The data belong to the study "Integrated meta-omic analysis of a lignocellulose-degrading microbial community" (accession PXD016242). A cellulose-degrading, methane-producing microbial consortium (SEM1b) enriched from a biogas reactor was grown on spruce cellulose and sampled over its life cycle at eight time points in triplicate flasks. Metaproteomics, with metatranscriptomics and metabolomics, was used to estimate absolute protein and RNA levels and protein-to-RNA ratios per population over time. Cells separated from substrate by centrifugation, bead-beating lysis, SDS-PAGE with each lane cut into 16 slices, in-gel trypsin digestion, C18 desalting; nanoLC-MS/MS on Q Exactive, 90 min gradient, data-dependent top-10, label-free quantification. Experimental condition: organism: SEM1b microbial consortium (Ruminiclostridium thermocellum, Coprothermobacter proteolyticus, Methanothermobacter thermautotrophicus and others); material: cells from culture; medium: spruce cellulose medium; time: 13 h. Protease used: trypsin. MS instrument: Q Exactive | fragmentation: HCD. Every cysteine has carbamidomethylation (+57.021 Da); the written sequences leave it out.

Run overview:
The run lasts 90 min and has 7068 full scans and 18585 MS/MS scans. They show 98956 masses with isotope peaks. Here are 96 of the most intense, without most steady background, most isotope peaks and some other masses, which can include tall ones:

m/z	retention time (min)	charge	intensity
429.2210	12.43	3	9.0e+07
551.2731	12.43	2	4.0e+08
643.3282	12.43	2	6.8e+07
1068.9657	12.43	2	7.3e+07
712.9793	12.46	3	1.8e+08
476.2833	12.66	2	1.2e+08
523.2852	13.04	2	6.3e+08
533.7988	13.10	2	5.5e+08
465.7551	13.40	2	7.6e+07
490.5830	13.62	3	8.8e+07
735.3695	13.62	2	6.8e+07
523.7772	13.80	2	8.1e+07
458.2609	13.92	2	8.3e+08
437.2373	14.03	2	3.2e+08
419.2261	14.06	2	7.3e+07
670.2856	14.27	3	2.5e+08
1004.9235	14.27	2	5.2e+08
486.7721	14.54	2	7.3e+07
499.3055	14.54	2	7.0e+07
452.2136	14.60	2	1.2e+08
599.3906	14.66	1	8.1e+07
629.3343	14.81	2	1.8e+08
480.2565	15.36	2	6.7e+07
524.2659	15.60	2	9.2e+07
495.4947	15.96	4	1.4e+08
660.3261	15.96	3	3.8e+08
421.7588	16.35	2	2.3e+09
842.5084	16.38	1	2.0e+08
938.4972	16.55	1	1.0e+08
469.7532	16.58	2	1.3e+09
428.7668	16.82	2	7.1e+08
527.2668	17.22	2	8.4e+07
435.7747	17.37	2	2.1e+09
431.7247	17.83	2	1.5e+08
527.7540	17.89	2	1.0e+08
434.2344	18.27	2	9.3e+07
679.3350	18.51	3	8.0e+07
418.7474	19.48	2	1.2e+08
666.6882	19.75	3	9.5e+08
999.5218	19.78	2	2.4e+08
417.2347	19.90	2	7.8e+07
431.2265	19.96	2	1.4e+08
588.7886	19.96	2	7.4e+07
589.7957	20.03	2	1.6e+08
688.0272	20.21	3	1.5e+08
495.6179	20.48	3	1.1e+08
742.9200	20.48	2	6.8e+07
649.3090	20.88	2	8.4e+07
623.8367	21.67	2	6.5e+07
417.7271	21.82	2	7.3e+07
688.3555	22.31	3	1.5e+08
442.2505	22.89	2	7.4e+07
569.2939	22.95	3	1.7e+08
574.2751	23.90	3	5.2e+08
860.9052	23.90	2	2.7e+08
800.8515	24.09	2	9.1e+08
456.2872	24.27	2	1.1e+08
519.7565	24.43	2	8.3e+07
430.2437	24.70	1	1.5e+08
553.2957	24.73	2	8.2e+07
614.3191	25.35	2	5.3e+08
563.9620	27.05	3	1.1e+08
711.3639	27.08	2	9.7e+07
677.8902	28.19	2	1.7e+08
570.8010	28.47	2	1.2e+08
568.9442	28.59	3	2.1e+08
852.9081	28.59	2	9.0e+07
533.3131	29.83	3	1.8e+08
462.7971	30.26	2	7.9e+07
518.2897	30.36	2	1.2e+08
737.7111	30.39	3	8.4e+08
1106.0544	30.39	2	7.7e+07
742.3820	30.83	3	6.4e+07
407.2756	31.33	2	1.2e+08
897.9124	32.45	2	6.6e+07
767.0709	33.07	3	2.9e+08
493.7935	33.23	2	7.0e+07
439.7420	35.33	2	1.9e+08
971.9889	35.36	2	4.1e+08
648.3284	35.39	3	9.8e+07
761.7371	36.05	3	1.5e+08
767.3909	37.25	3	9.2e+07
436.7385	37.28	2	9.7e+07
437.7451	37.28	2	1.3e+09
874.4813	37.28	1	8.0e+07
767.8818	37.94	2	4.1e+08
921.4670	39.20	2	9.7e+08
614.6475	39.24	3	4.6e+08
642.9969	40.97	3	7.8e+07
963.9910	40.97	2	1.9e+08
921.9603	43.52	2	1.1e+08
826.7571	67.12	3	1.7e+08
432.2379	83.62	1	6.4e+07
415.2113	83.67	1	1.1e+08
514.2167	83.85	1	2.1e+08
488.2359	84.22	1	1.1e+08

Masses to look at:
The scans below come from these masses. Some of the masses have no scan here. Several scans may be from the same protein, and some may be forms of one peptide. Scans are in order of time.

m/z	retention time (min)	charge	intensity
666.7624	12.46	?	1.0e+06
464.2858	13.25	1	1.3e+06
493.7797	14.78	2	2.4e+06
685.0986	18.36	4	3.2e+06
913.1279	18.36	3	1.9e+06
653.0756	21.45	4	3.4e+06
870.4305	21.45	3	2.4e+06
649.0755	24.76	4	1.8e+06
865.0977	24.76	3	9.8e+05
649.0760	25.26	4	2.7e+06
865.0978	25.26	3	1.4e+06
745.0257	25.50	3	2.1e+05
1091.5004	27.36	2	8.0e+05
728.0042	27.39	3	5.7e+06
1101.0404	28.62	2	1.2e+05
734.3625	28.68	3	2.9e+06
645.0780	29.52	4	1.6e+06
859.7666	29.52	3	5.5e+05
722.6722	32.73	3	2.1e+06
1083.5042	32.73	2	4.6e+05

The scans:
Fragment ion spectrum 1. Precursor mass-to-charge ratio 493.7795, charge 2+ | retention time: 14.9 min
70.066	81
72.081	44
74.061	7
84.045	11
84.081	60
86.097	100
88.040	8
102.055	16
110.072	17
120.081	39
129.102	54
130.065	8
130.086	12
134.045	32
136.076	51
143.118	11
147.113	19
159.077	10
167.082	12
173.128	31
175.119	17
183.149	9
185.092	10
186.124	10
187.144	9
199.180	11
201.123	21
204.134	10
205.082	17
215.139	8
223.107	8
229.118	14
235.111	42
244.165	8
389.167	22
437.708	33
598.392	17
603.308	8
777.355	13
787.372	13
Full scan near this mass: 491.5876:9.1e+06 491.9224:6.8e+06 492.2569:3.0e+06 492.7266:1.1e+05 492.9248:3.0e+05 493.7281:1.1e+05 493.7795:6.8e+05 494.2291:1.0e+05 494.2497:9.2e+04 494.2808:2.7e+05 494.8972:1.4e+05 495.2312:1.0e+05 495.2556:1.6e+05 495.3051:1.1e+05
Top candidate: KVVISAPSAD (confidence 0.60)
Peaks accounted for:
| m/z | ion |
|---|---|
| 70.066 | immonium P |
| 72.081 | immonium V |
| 84.081 | immonium K-NH3 |
| 86.097 | immonium L/I |
| 88.040 | immonium D |
| 134.045 | y_1 |
| 205.082 | y_2 |
| 389.167 | y_4 |
| 598.392 | b_6 |

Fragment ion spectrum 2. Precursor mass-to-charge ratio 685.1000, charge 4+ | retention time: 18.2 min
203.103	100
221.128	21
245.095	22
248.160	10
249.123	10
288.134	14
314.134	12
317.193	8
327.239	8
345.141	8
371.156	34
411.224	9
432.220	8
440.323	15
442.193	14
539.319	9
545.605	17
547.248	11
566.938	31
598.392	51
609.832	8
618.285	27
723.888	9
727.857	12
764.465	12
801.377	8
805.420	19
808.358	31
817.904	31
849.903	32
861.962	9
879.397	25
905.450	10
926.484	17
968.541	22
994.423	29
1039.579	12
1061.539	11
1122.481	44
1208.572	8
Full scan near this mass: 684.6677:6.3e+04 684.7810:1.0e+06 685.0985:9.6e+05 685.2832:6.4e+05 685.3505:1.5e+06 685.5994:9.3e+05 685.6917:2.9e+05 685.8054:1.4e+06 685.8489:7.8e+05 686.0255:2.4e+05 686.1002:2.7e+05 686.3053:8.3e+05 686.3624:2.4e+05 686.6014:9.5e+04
Top candidate: KVVISAPSADAPM(ox)FVM(ox)GVNHDKYTK (confidence 0.99)
Peaks accounted for:
| m/z | ion |
|---|---|
| 248.160 | y_2 |
| 327.239 | b_3 |
| 345.141 | int SADA |
| 371.156 | int PSAD |
| 411.224 | y_3 |
| 440.323 | b_4 |
| 442.193 | int PSADA |
| 539.319 | y_4 |
| 566.938 | y_14+++ |
| 598.392 | b_6 |
| 727.857 | y_12++ |
| 764.465 | b_8-H2O |
| 801.377 | y_13++ |
| 817.904 | y_14-CH4SO++ |
| 849.903 | y_14++ |
| 905.450 | y_7 |
| 968.541 | b_10 |
| 1039.579 | b_11 |
| 1061.539 | y_9 |
| 1208.572 | y_10 |

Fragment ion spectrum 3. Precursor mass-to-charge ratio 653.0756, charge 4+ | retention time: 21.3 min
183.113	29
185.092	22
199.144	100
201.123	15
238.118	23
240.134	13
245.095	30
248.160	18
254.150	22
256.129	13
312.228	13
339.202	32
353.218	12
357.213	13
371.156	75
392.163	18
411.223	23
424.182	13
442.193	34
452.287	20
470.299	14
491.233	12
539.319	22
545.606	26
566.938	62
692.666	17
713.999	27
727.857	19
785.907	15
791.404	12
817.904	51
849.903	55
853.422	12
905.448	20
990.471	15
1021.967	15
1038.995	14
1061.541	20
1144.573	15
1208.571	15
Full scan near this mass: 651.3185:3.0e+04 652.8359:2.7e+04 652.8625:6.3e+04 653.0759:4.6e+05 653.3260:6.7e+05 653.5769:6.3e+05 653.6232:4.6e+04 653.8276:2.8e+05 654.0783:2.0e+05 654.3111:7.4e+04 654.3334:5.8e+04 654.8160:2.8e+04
Against scan 2, this peptide measures about 128.10 Da lighter. Recurring here: scan 2's y_3, y_4, y_7, y_9, y_10, y_12++, y_14++ and y_14+++. Shifted by that mass: that scan's b_3 to 199.144 (b_2 here), b_4 to 312.228 (b_3 here), b_6 to 470.299 (b_5 here).
Top candidate: VVISAPSADAPM(ox)FVM(ox)GVNHDKYTK (confidence 0.99)
Peaks accounted for:
| m/z | ion |
|---|---|
| 183.113 | int IS-H2O |
| 185.092 | int PS |
| 199.144 | b_2 |
| 201.123 | int IS |
| 238.118 | int SAP-H2O |
| 245.095 | int PM(ox) |
| 248.160 | y_2 |
| 256.129 | int SAP |
| 312.228 | b_3 |
| 371.156 | int PSAD |
| 392.163 | int PM(ox)F |
| 411.223 | y_3 |
| 442.193 | int PSADA |
| 452.287 | b_5-H2O |
| 470.299 | b_5 |
| 491.233 | int PM(ox)FV |
| 539.319 | y_4 |
| 566.938 | y_14+++ |
| 713.999 | y_19+++ |
| 727.857 | y_12++ |
| 791.404 | y_6 |
| 817.904 | y_14-CH4SO++ |
| 849.903 | y_14++ |
| 905.448 | y_7 |
| 1021.967 | y_18++ |
| 1061.541 | y_9 |
| 1144.573 | y_10-CH4SO |
| 1208.571 | y_10 |

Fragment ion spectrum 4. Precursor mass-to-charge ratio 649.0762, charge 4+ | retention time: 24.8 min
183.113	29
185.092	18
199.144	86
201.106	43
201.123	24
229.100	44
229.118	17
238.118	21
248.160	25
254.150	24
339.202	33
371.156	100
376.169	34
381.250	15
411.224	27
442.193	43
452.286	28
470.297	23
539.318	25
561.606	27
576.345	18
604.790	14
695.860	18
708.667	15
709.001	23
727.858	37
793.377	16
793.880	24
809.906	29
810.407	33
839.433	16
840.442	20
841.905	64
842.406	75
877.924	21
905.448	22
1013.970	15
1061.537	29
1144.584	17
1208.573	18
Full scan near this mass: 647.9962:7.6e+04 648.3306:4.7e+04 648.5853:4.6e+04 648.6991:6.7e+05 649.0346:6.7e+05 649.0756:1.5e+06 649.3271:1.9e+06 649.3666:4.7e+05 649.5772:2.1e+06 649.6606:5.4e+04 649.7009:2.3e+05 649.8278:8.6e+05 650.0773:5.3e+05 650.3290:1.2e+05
Against scan 3, this peptide measures about 16.00 Da lighter. Shared peaks include scan 3's b_5, y_2, y_3, y_4, y_7, y_9, y_10 and y_12++. Moved by the same mass, divided by the ion's charge: that scan's y_14++ to 841.905, y_14+++ to 561.606, y_18++ to 1013.970, y_19+++ to 708.667.
Top candidate: VVISAPSADAPMFVM(ox)GVNHDKYTK (confidence 0.99)
Peaks accounted for:
| m/z | ion |
|---|---|
| 183.113 | int IS-H2O |
| 185.092 | int PS |
| 199.144 | b_2 |
| 201.106 | int PM-CO |
| 201.123 | int IS |
| 229.100 | int PM |
| 248.160 | y_2 |
| 371.156 | int PSAD |
| 376.169 | int PMF |
| 381.250 | b_4-H2O |
| 411.224 | y_3 |
| 442.193 | int PSADA |
| 452.286 | b_5-H2O |
| 470.297 | b_5 |
| 539.318 | y_4 |
| 561.606 | y_14+++ |
| 604.790 | y_10++ |
| 695.860 | y_12-CH4SO++ |
| 708.667 | y_19+++ |
| 709.001 | y_19+++ iso1 |
| 727.858 | y_12++ |
| 793.377 | y_13++ |
| 793.880 | y_13++ iso1 |
| 809.906 | y_14-CH4SO++ |
| 810.407 | y_14-CH4SO++ iso1 |
| 840.442 | b_9 |
| 841.905 | y_14++ |
| 842.406 | y_14++ iso1 |
| 905.448 | y_7 |
| 1013.970 | y_18++ |
| 1061.537 | y_9 |
| 1208.573 | y_10 |

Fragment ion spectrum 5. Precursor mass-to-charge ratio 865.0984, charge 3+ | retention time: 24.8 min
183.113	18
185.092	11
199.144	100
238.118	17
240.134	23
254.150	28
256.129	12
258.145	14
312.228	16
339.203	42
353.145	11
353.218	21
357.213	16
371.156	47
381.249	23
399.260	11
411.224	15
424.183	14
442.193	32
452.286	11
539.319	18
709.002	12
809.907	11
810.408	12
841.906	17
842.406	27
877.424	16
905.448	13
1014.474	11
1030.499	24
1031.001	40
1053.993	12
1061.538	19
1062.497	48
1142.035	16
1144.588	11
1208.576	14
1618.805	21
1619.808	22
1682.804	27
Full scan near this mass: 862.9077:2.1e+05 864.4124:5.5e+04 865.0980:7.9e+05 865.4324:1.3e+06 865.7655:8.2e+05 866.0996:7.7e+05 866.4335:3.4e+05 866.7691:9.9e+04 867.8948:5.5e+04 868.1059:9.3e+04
The same neutral mass as scan 4, in a different charge state and at about the same time. Recurring here: scan 4's b_2, y_3, y_4, y_7, y_9, y_10 and y_14++.
Top candidate: VVISAPSADAPMFVM(ox)GVNHDKYTK (confidence 0.90)
Peaks accounted for:
| m/z | ion |
|---|---|
| 185.092 | int PS |
| 199.144 | b_2 |
| 238.118 | int SAP-H2O |
| 256.129 | int SAP |
| 312.228 | b_3 |
| 371.156 | int PSAD |
| 381.249 | b_4-H2O |
| 399.260 | b_4 |
| 411.224 | y_3 |
| 442.193 | int PSADA |
| 452.286 | b_5-H2O |
| 539.319 | y_4 |
| 809.907 | y_14-CH4SO++ |
| 810.408 | y_14-CH4SO++ iso1 |
| 841.906 | y_14++ |
| 842.406 | y_14++ iso1 |
| 877.424 | y_15++ |
| 905.448 | y_7 |
| 1030.499 | y_19-CH4SO++ |
| 1031.001 | y_19-CH4SO++ iso1 |
| 1053.993 | y_19-NH3++ |
| 1061.538 | y_9 |
| 1062.497 | y_19++ |
| 1208.576 | y_10 |
| 1618.805 | y_14-CH4SO |
| 1619.808 | y_14-CH4SO iso1 |
| 1682.804 | y_14 |

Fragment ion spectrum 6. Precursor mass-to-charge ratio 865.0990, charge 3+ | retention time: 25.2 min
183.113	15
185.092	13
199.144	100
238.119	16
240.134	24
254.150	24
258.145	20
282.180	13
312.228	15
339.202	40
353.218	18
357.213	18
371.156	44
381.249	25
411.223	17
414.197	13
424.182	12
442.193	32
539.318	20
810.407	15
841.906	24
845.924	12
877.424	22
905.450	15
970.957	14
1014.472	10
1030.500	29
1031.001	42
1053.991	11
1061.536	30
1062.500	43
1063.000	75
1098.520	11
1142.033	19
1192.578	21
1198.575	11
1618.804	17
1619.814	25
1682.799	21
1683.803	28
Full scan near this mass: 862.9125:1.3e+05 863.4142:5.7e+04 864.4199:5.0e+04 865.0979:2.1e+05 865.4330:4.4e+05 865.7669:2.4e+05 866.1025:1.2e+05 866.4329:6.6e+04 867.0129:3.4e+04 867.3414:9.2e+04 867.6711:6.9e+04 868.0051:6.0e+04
Same neutral mass as scan 4, at another charge and at about the same time. A modification may sit on another residue here, which would move the fragments between the two sites. Recurring here: scan 4's b_2, y_3, y_4, y_7, y_9 and y_14++.
Top candidate: VVISAPSADAPM(ox)FVMGVNHDKYTK (confidence 0.85); else VVISAPSADAPMFVM(ox)GVNHDKYTK (confidence 0.05)
The fragments leave the site open.
Fragments explained for the leading candidate:
| m/z | ion |
|---|---|
| 199.144 | b_2 |
| 312.228 | b_3 |
| 371.156 | int PSAD |
| 381.249 | b_4-H2O |
| 411.223 | y_3 |
| 442.193 | int PSADA |
| 539.318 | y_4 |
| 841.906 | y_14++ |
| 877.424 | y_15++ |
| 905.450 | y_7 |
| 1030.500 | y_19-CH4SO++ |
| 1031.001 | y_19-CH4SO++ iso1 |
| 1053.991 | y_19-NH3++ |
| 1061.536 | y_9 |
| 1062.500 | y_19++ |
| 1063.000 | y_19++ iso1 |
| 1192.578 | y_10 |
| 1618.804 | y_14-CH4SO |
| 1619.814 | y_14-CH4SO iso1 |
| 1682.799 | y_14 |
| 1683.803 | y_14 iso1 |

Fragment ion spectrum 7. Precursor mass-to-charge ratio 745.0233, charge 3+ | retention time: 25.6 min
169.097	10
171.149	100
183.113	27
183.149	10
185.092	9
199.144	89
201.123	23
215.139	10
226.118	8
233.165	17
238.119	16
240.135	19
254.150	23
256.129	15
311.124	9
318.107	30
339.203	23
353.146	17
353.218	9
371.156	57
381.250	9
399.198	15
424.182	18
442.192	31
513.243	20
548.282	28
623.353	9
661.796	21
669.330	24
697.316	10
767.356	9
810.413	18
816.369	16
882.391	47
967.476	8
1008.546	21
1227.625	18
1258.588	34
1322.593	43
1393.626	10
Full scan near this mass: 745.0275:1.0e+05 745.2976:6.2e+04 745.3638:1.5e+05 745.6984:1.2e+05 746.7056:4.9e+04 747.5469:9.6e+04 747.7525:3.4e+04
Top candidate: VVISAPSADAPM(diox)FVM(ox)GVNHDK (confidence 0.35)
Peaks accounted for:
| m/z | ion |
|---|---|
| 169.097 | int AP |
| 171.149 | a_2 |
| 183.113 | int IS-H2O |
| 185.092 | int PS |
| 199.144 | b_2 |
| 201.123 | int IS |
| 238.119 | int SAP-H2O |
| 256.129 | int SAP |
| 371.156 | int PSAD |
| 381.250 | b_4-H2O |
| 399.198 | y_3 |
| 442.192 | int PSADA |
| 513.243 | y_4 |
| 661.796 | y_11++ |
| 669.330 | y_6 |
| 697.316 | y_12++ |
| 816.369 | y_7 |
| 882.391 | y_16++ |
| 1008.546 | b_11 |
| 1258.588 | y_11-CH4SO |
| 1322.593 | y_11 |
| 1393.626 | y_12 |

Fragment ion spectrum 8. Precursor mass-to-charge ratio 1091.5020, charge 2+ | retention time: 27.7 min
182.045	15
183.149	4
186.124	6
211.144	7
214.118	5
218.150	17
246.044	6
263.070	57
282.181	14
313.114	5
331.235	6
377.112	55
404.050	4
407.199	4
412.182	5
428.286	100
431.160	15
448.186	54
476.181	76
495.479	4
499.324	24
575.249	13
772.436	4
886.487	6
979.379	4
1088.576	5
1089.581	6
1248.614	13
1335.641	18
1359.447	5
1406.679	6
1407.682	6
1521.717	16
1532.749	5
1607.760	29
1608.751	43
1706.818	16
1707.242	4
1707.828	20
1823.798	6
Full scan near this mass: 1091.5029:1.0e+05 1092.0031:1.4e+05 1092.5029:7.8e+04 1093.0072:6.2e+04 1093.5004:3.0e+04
Top candidate: DM(ox)NVVSNASCTTNCLAPLAK (confidence 0.99)
Peaks accounted for:
| m/z | ion |
|---|---|
| 183.149 | int PL-CO |
| 186.124 | int NV-CO |
| 211.144 | int PL |
| 214.118 | int NV |
| 218.150 | y_2 |
| 263.070 | b_2 |
| 282.181 | int LAP |
| 313.114 | b_3-CH4SO |
| 331.235 | y_3 |
| 377.112 | b_3 |
| 412.182 | b_4-CH4SO |
| 428.286 | y_4 |
| 448.186 | a_4 |
| 476.181 | b_4 |
| 499.324 | y_5 |
| 575.249 | b_5 |
| 772.436 | y_7 |
| 886.487 | y_8 |
| 1088.576 | y_10 |
| 1089.581 | y_10 iso1 |
| 1248.614 | y_11 |
| 1335.641 | y_12 |
| 1406.679 | y_13 |
| 1407.682 | y_13 iso1 |
| 1607.760 | y_15 |
| 1608.751 | y_15 iso1 |
| 1706.818 | y_16 |
| 1707.828 | y_16 iso1 |

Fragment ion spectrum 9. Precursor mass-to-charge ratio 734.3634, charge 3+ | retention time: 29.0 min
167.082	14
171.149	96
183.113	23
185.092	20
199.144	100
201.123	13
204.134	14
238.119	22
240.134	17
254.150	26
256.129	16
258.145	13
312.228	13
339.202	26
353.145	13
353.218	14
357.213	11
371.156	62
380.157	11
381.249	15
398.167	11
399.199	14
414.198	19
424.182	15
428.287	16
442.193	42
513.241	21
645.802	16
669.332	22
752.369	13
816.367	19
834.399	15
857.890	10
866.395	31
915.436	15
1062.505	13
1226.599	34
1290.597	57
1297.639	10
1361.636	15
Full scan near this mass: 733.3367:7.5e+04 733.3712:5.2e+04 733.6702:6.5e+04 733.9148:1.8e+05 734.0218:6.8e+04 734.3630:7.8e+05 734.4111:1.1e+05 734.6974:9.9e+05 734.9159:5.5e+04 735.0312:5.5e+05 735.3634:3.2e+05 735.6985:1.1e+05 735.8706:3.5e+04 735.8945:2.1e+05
Against scan 5, this peptide measures about 392.20 Da lighter. Shared peaks include scan 5's b_2 and b_3. Shifted by that mass, divided by the ion's charge: scan 5's y_7 to 513.241 (y_4 here), y_9 to 669.332 (y_6 here), y_10 to 816.367 (y_7 here), y_14 to 1290.597 (y_11 here), y_14++ to 645.802 (y_11++ here).
Top candidate: VVISAPSADAPMFVM(ox)GVNHDK (confidence 0.99)
Peaks accounted for:
| m/z | ion |
|---|---|
| 167.082 | int PS-H2O |
| 171.149 | a_2 |
| 183.113 | int IS-H2O |
| 185.092 | int PS |
| 199.144 | b_2 |
| 201.123 | int IS |
| 238.119 | int SAP-H2O |
| 256.129 | int SAP |
| 312.228 | b_3 |
| 371.156 | int PSAD |
| 381.249 | b_4-H2O |
| 399.199 | y_3 |
| 442.193 | int PSADA |
| 513.241 | y_4 |
| 645.802 | y_11++ |
| 669.332 | y_6 |
| 752.369 | y_7-CH4SO |
| 816.367 | y_7 |
| 834.399 | y_16-CH4SO++ |
| 857.890 | y_16-NH3++ |
| 866.395 | y_16++ |
| 915.436 | y_8 |
| 1062.505 | y_9 |
| 1226.599 | y_11-CH4SO |
| 1290.597 | y_11 |
| 1297.639 | y_12-CH4SO |
| 1361.636 | y_12 |

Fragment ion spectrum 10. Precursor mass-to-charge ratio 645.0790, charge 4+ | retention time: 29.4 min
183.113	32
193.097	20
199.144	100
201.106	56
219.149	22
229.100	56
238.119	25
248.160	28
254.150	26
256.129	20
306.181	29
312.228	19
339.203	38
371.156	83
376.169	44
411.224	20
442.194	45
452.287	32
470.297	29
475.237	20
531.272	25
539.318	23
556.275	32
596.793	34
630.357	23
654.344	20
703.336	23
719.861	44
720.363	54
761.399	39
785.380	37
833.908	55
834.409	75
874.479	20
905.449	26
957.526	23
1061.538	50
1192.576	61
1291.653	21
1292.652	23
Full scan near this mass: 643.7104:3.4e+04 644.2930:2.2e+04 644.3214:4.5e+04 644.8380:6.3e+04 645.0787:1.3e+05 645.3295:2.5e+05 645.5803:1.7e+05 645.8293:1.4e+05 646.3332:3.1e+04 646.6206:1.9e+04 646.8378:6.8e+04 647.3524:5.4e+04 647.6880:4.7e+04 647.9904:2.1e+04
Relative to scan 5, the neutral mass is about 15.99 Da lighter. Shared peaks include scan 5's b_2, b_3, y_3, y_4, y_7 and y_9. Shifted by that mass, divided by the ion's charge: that scan's y_10 to 1192.576, y_14++ to 833.908.
Top candidate: VVISAPSADAPMFVMGVNHDKYTK (confidence 0.99)
Peaks accounted for:
| m/z | ion |
|---|---|
| 199.144 | b_2 |
| 201.106 | int PM-CO |
| 229.100 | int PM |
| 238.119 | int SAP-H2O |
| 248.160 | y_2 |
| 256.129 | int SAP |
| 312.228 | b_3 |
| 371.156 | int PSAD |
| 376.169 | int PMF |
| 411.224 | y_3 |
| 442.194 | int PSADA |
| 452.287 | b_5-H2O |
| 470.297 | b_5 |
| 475.237 | int PMFV |
| 531.272 | y_9++ |
| 539.318 | y_4 |
| 556.275 | y_14+++ |
| 596.793 | y_10++ |
| 654.344 | y_5 |
| 703.336 | y_19+++ |
| 719.861 | y_12++ |
| 720.363 | y_12++ iso1 |
| 785.380 | y_13++ |
| 833.908 | y_14++ |
| 834.409 | y_14++ iso1 |
| 905.449 | y_7 |
| 1061.538 | y_9 |
| 1192.576 | y_10 |
| 1291.653 | y_11 |
| 1292.652 | y_11 iso1 |

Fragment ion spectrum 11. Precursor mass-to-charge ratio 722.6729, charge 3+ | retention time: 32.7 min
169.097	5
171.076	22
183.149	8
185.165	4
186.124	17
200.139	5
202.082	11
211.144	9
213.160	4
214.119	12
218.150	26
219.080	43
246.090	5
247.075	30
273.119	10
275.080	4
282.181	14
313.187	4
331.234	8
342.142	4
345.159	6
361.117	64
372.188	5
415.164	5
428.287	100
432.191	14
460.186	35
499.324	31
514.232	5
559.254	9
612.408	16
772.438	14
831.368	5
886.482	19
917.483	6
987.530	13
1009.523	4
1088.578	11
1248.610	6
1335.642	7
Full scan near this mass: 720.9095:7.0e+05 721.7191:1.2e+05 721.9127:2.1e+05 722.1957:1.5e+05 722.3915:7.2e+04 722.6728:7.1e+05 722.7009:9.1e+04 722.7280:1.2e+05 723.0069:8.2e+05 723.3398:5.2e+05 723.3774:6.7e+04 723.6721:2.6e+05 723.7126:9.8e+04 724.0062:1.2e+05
Compared with scan 8, this peptide measures about 15.99 Da lighter. The peaks in common include that scan's y_3, y_4, y_5, y_7, y_8, y_10, y_11 and y_12. Moved by the same mass: scan 8's b_2 to 247.075, b_3 to 361.117, b_4 to 460.186, b_5 to 559.254.
Top candidate: DMNVVSNASCTTNCLAPLAK (confidence 0.99)
Peaks accounted for:
| m/z | ion |
|---|---|
| 169.097 | int AP |
| 183.149 | int PL-CO |
| 186.124 | int NV-CO |
| 200.139 | y_2-H2O |
| 202.082 | int SN |
| 211.144 | int PL |
| 214.119 | int NV |
| 218.150 | y_2 |
| 219.080 | a_2 |
| 246.090 | int MN |
| 247.075 | b_2 |
| 273.119 | int SNA |
| 275.080 | int NC |
| 282.181 | int LAP |
| 313.187 | int NVV |
| 331.234 | y_3 |
| 345.159 | int MNV |
| 361.117 | b_3 |
| 372.188 | int VSNA |
| 428.287 | y_4 |
| 432.191 | a_4 |
| 460.186 | b_4 |
| 499.324 | y_5 |
| 559.254 | b_5 |
| 612.408 | y_6 |
| 772.438 | y_7 |
| 831.368 | b_8 |
| 886.482 | y_8 |
| 987.530 | y_9 |
| 1088.578 | y_10 |
| 1248.610 | y_11 |
| 1335.642 | y_12 |

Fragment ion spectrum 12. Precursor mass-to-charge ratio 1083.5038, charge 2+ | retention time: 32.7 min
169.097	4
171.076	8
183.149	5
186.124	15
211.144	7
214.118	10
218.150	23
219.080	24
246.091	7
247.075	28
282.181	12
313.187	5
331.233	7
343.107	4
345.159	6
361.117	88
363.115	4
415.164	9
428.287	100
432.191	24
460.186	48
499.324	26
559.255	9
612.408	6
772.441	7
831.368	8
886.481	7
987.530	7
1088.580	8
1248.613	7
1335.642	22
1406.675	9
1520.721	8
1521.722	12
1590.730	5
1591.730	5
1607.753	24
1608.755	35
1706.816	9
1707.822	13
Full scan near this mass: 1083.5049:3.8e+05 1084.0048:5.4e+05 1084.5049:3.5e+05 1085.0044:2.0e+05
The same neutral mass as scan 11, in a different charge state and at about the same time. The peaks in common include scan 11's y_5, y_6, y_7, y_8, y_9, y_10, y_11 and y_12.
Top candidate: DMNVVSNASCTTNCLAPLAK (confidence 0.99)
Peaks accounted for:
| m/z | ion |
|---|---|
| 169.097 | int AP |
| 183.149 | int PL-CO |
| 186.124 | int NV-CO |
| 211.144 | int PL |
| 214.118 | int NV |
| 218.150 | y_2 |
| 219.080 | a_2 |
| 246.091 | int MN |
| 247.075 | b_2 |
| 282.181 | int LAP |
| 313.187 | int NVV |
| 331.233 | y_3 |
| 343.107 | b_3-H2O |
| 345.159 | int MNV |
| 361.117 | b_3 |
| 428.287 | y_4 |
| 432.191 | a_4 |
| 460.186 | b_4 |
| 499.324 | y_5 |
| 559.255 | b_5 |
| 612.408 | y_6 |
| 772.441 | y_7 |
| 831.368 | b_8 |
| 886.481 | y_8 |
| 987.530 | y_9 |
| 1088.580 | y_10 |
| 1248.613 | y_11 |
| 1335.642 | y_12 |
| 1406.675 | y_13 |
| 1520.721 | y_14 |
| 1521.722 | y_14 iso1 |
| 1590.730 | y_15-NH3 |
| 1591.730 | y_15-NH3 iso1 |
| 1607.753 | y_15 |
| 1608.755 | y_15 iso1 |
| 1706.816 | y_16 |
| 1707.822 | y_16 iso1 |

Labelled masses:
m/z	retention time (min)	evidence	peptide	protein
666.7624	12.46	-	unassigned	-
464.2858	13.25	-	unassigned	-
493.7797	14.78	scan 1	KVVISAPSAD (uncertain)	Glyceraldehyde-3-phosphate dehydrogenase (A3DBP9), if the peptide is right
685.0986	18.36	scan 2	KVVISAPSADAPM(ox)FVM(ox)GVNHDKYTK	Glyceraldehyde-3-phosphate dehydrogenase (A3DBP9)
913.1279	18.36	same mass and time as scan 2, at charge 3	KVVISAPSADAPM(ox)FVM(ox)GVNHDKYTK	Glyceraldehyde-3-phosphate dehydrogenase (A3DBP9)
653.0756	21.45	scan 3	VVISAPSADAPM(ox)FVM(ox)GVNHDKYTK	Glyceraldehyde-3-phosphate dehydrogenase (A3DBP9)
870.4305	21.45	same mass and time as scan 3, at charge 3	VVISAPSADAPM(ox)FVM(ox)GVNHDKYTK	Glyceraldehyde-3-phosphate dehydrogenase (A3DBP9)
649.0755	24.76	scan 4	VVISAPSADAPMFVM(ox)GVNHDKYTK	Glyceraldehyde-3-phosphate dehydrogenase (A3DBP9)
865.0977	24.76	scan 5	VVISAPSADAPMFVM(ox)GVNHDKYTK	Glyceraldehyde-3-phosphate dehydrogenase (A3DBP9)
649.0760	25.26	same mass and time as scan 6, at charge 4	VVISAPSADAPM(ox)FVMGVNHDKYTK (site uncertain)	Glyceraldehyde-3-phosphate dehydrogenase (A3DBP9)
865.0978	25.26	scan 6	VVISAPSADAPM(ox)FVMGVNHDKYTK (site uncertain)	Glyceraldehyde-3-phosphate dehydrogenase (A3DBP9)
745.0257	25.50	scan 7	VVISAPSADAPM(diox)FVM(ox)GVNHDK (only a guess)	Glyceraldehyde-3-phosphate dehydrogenase (A3DBP9), if the peptide is right
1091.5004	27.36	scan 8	DM(ox)NVVSNASCTTNCLAPLAK	Glyceraldehyde-3-phosphate dehydrogenase (A3DBP9)
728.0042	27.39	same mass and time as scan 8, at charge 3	DM(ox)NVVSNASCTTNCLAPLAK	Glyceraldehyde-3-phosphate dehydrogenase (A3DBP9)
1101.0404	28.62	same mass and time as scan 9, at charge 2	VVISAPSADAPMFVM(ox)GVNHDK	Glyceraldehyde-3-phosphate dehydrogenase (A3DBP9)
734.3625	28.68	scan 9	VVISAPSADAPMFVM(ox)GVNHDK	Glyceraldehyde-3-phosphate dehydrogenase (A3DBP9)
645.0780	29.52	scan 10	VVISAPSADAPMFVMGVNHDKYTK	Glyceraldehyde-3-phosphate dehydrogenase (A3DBP9)
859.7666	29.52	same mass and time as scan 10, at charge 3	VVISAPSADAPMFVMGVNHDKYTK	Glyceraldehyde-3-phosphate dehydrogenase (A3DBP9)
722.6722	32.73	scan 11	DMNVVSNASCTTNCLAPLAK	Glyceraldehyde-3-phosphate dehydrogenase (A3DBP9)
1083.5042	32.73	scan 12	DMNVVSNASCTTNCLAPLAK	Glyceraldehyde-3-phosphate dehydrogenase (A3DBP9)

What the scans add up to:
- Scans 2, 3, 4, 5, 6, 8, 9, 10, 11 and 12: 4 peptides of Glyceraldehyde-3-phosphate dehydrogenase (Cthe_0137, A3DBP9, Acetivibrio thermocellus). These scans cover residues 117-161 of its 336 residues. Scans 1 and 7 may belong here too.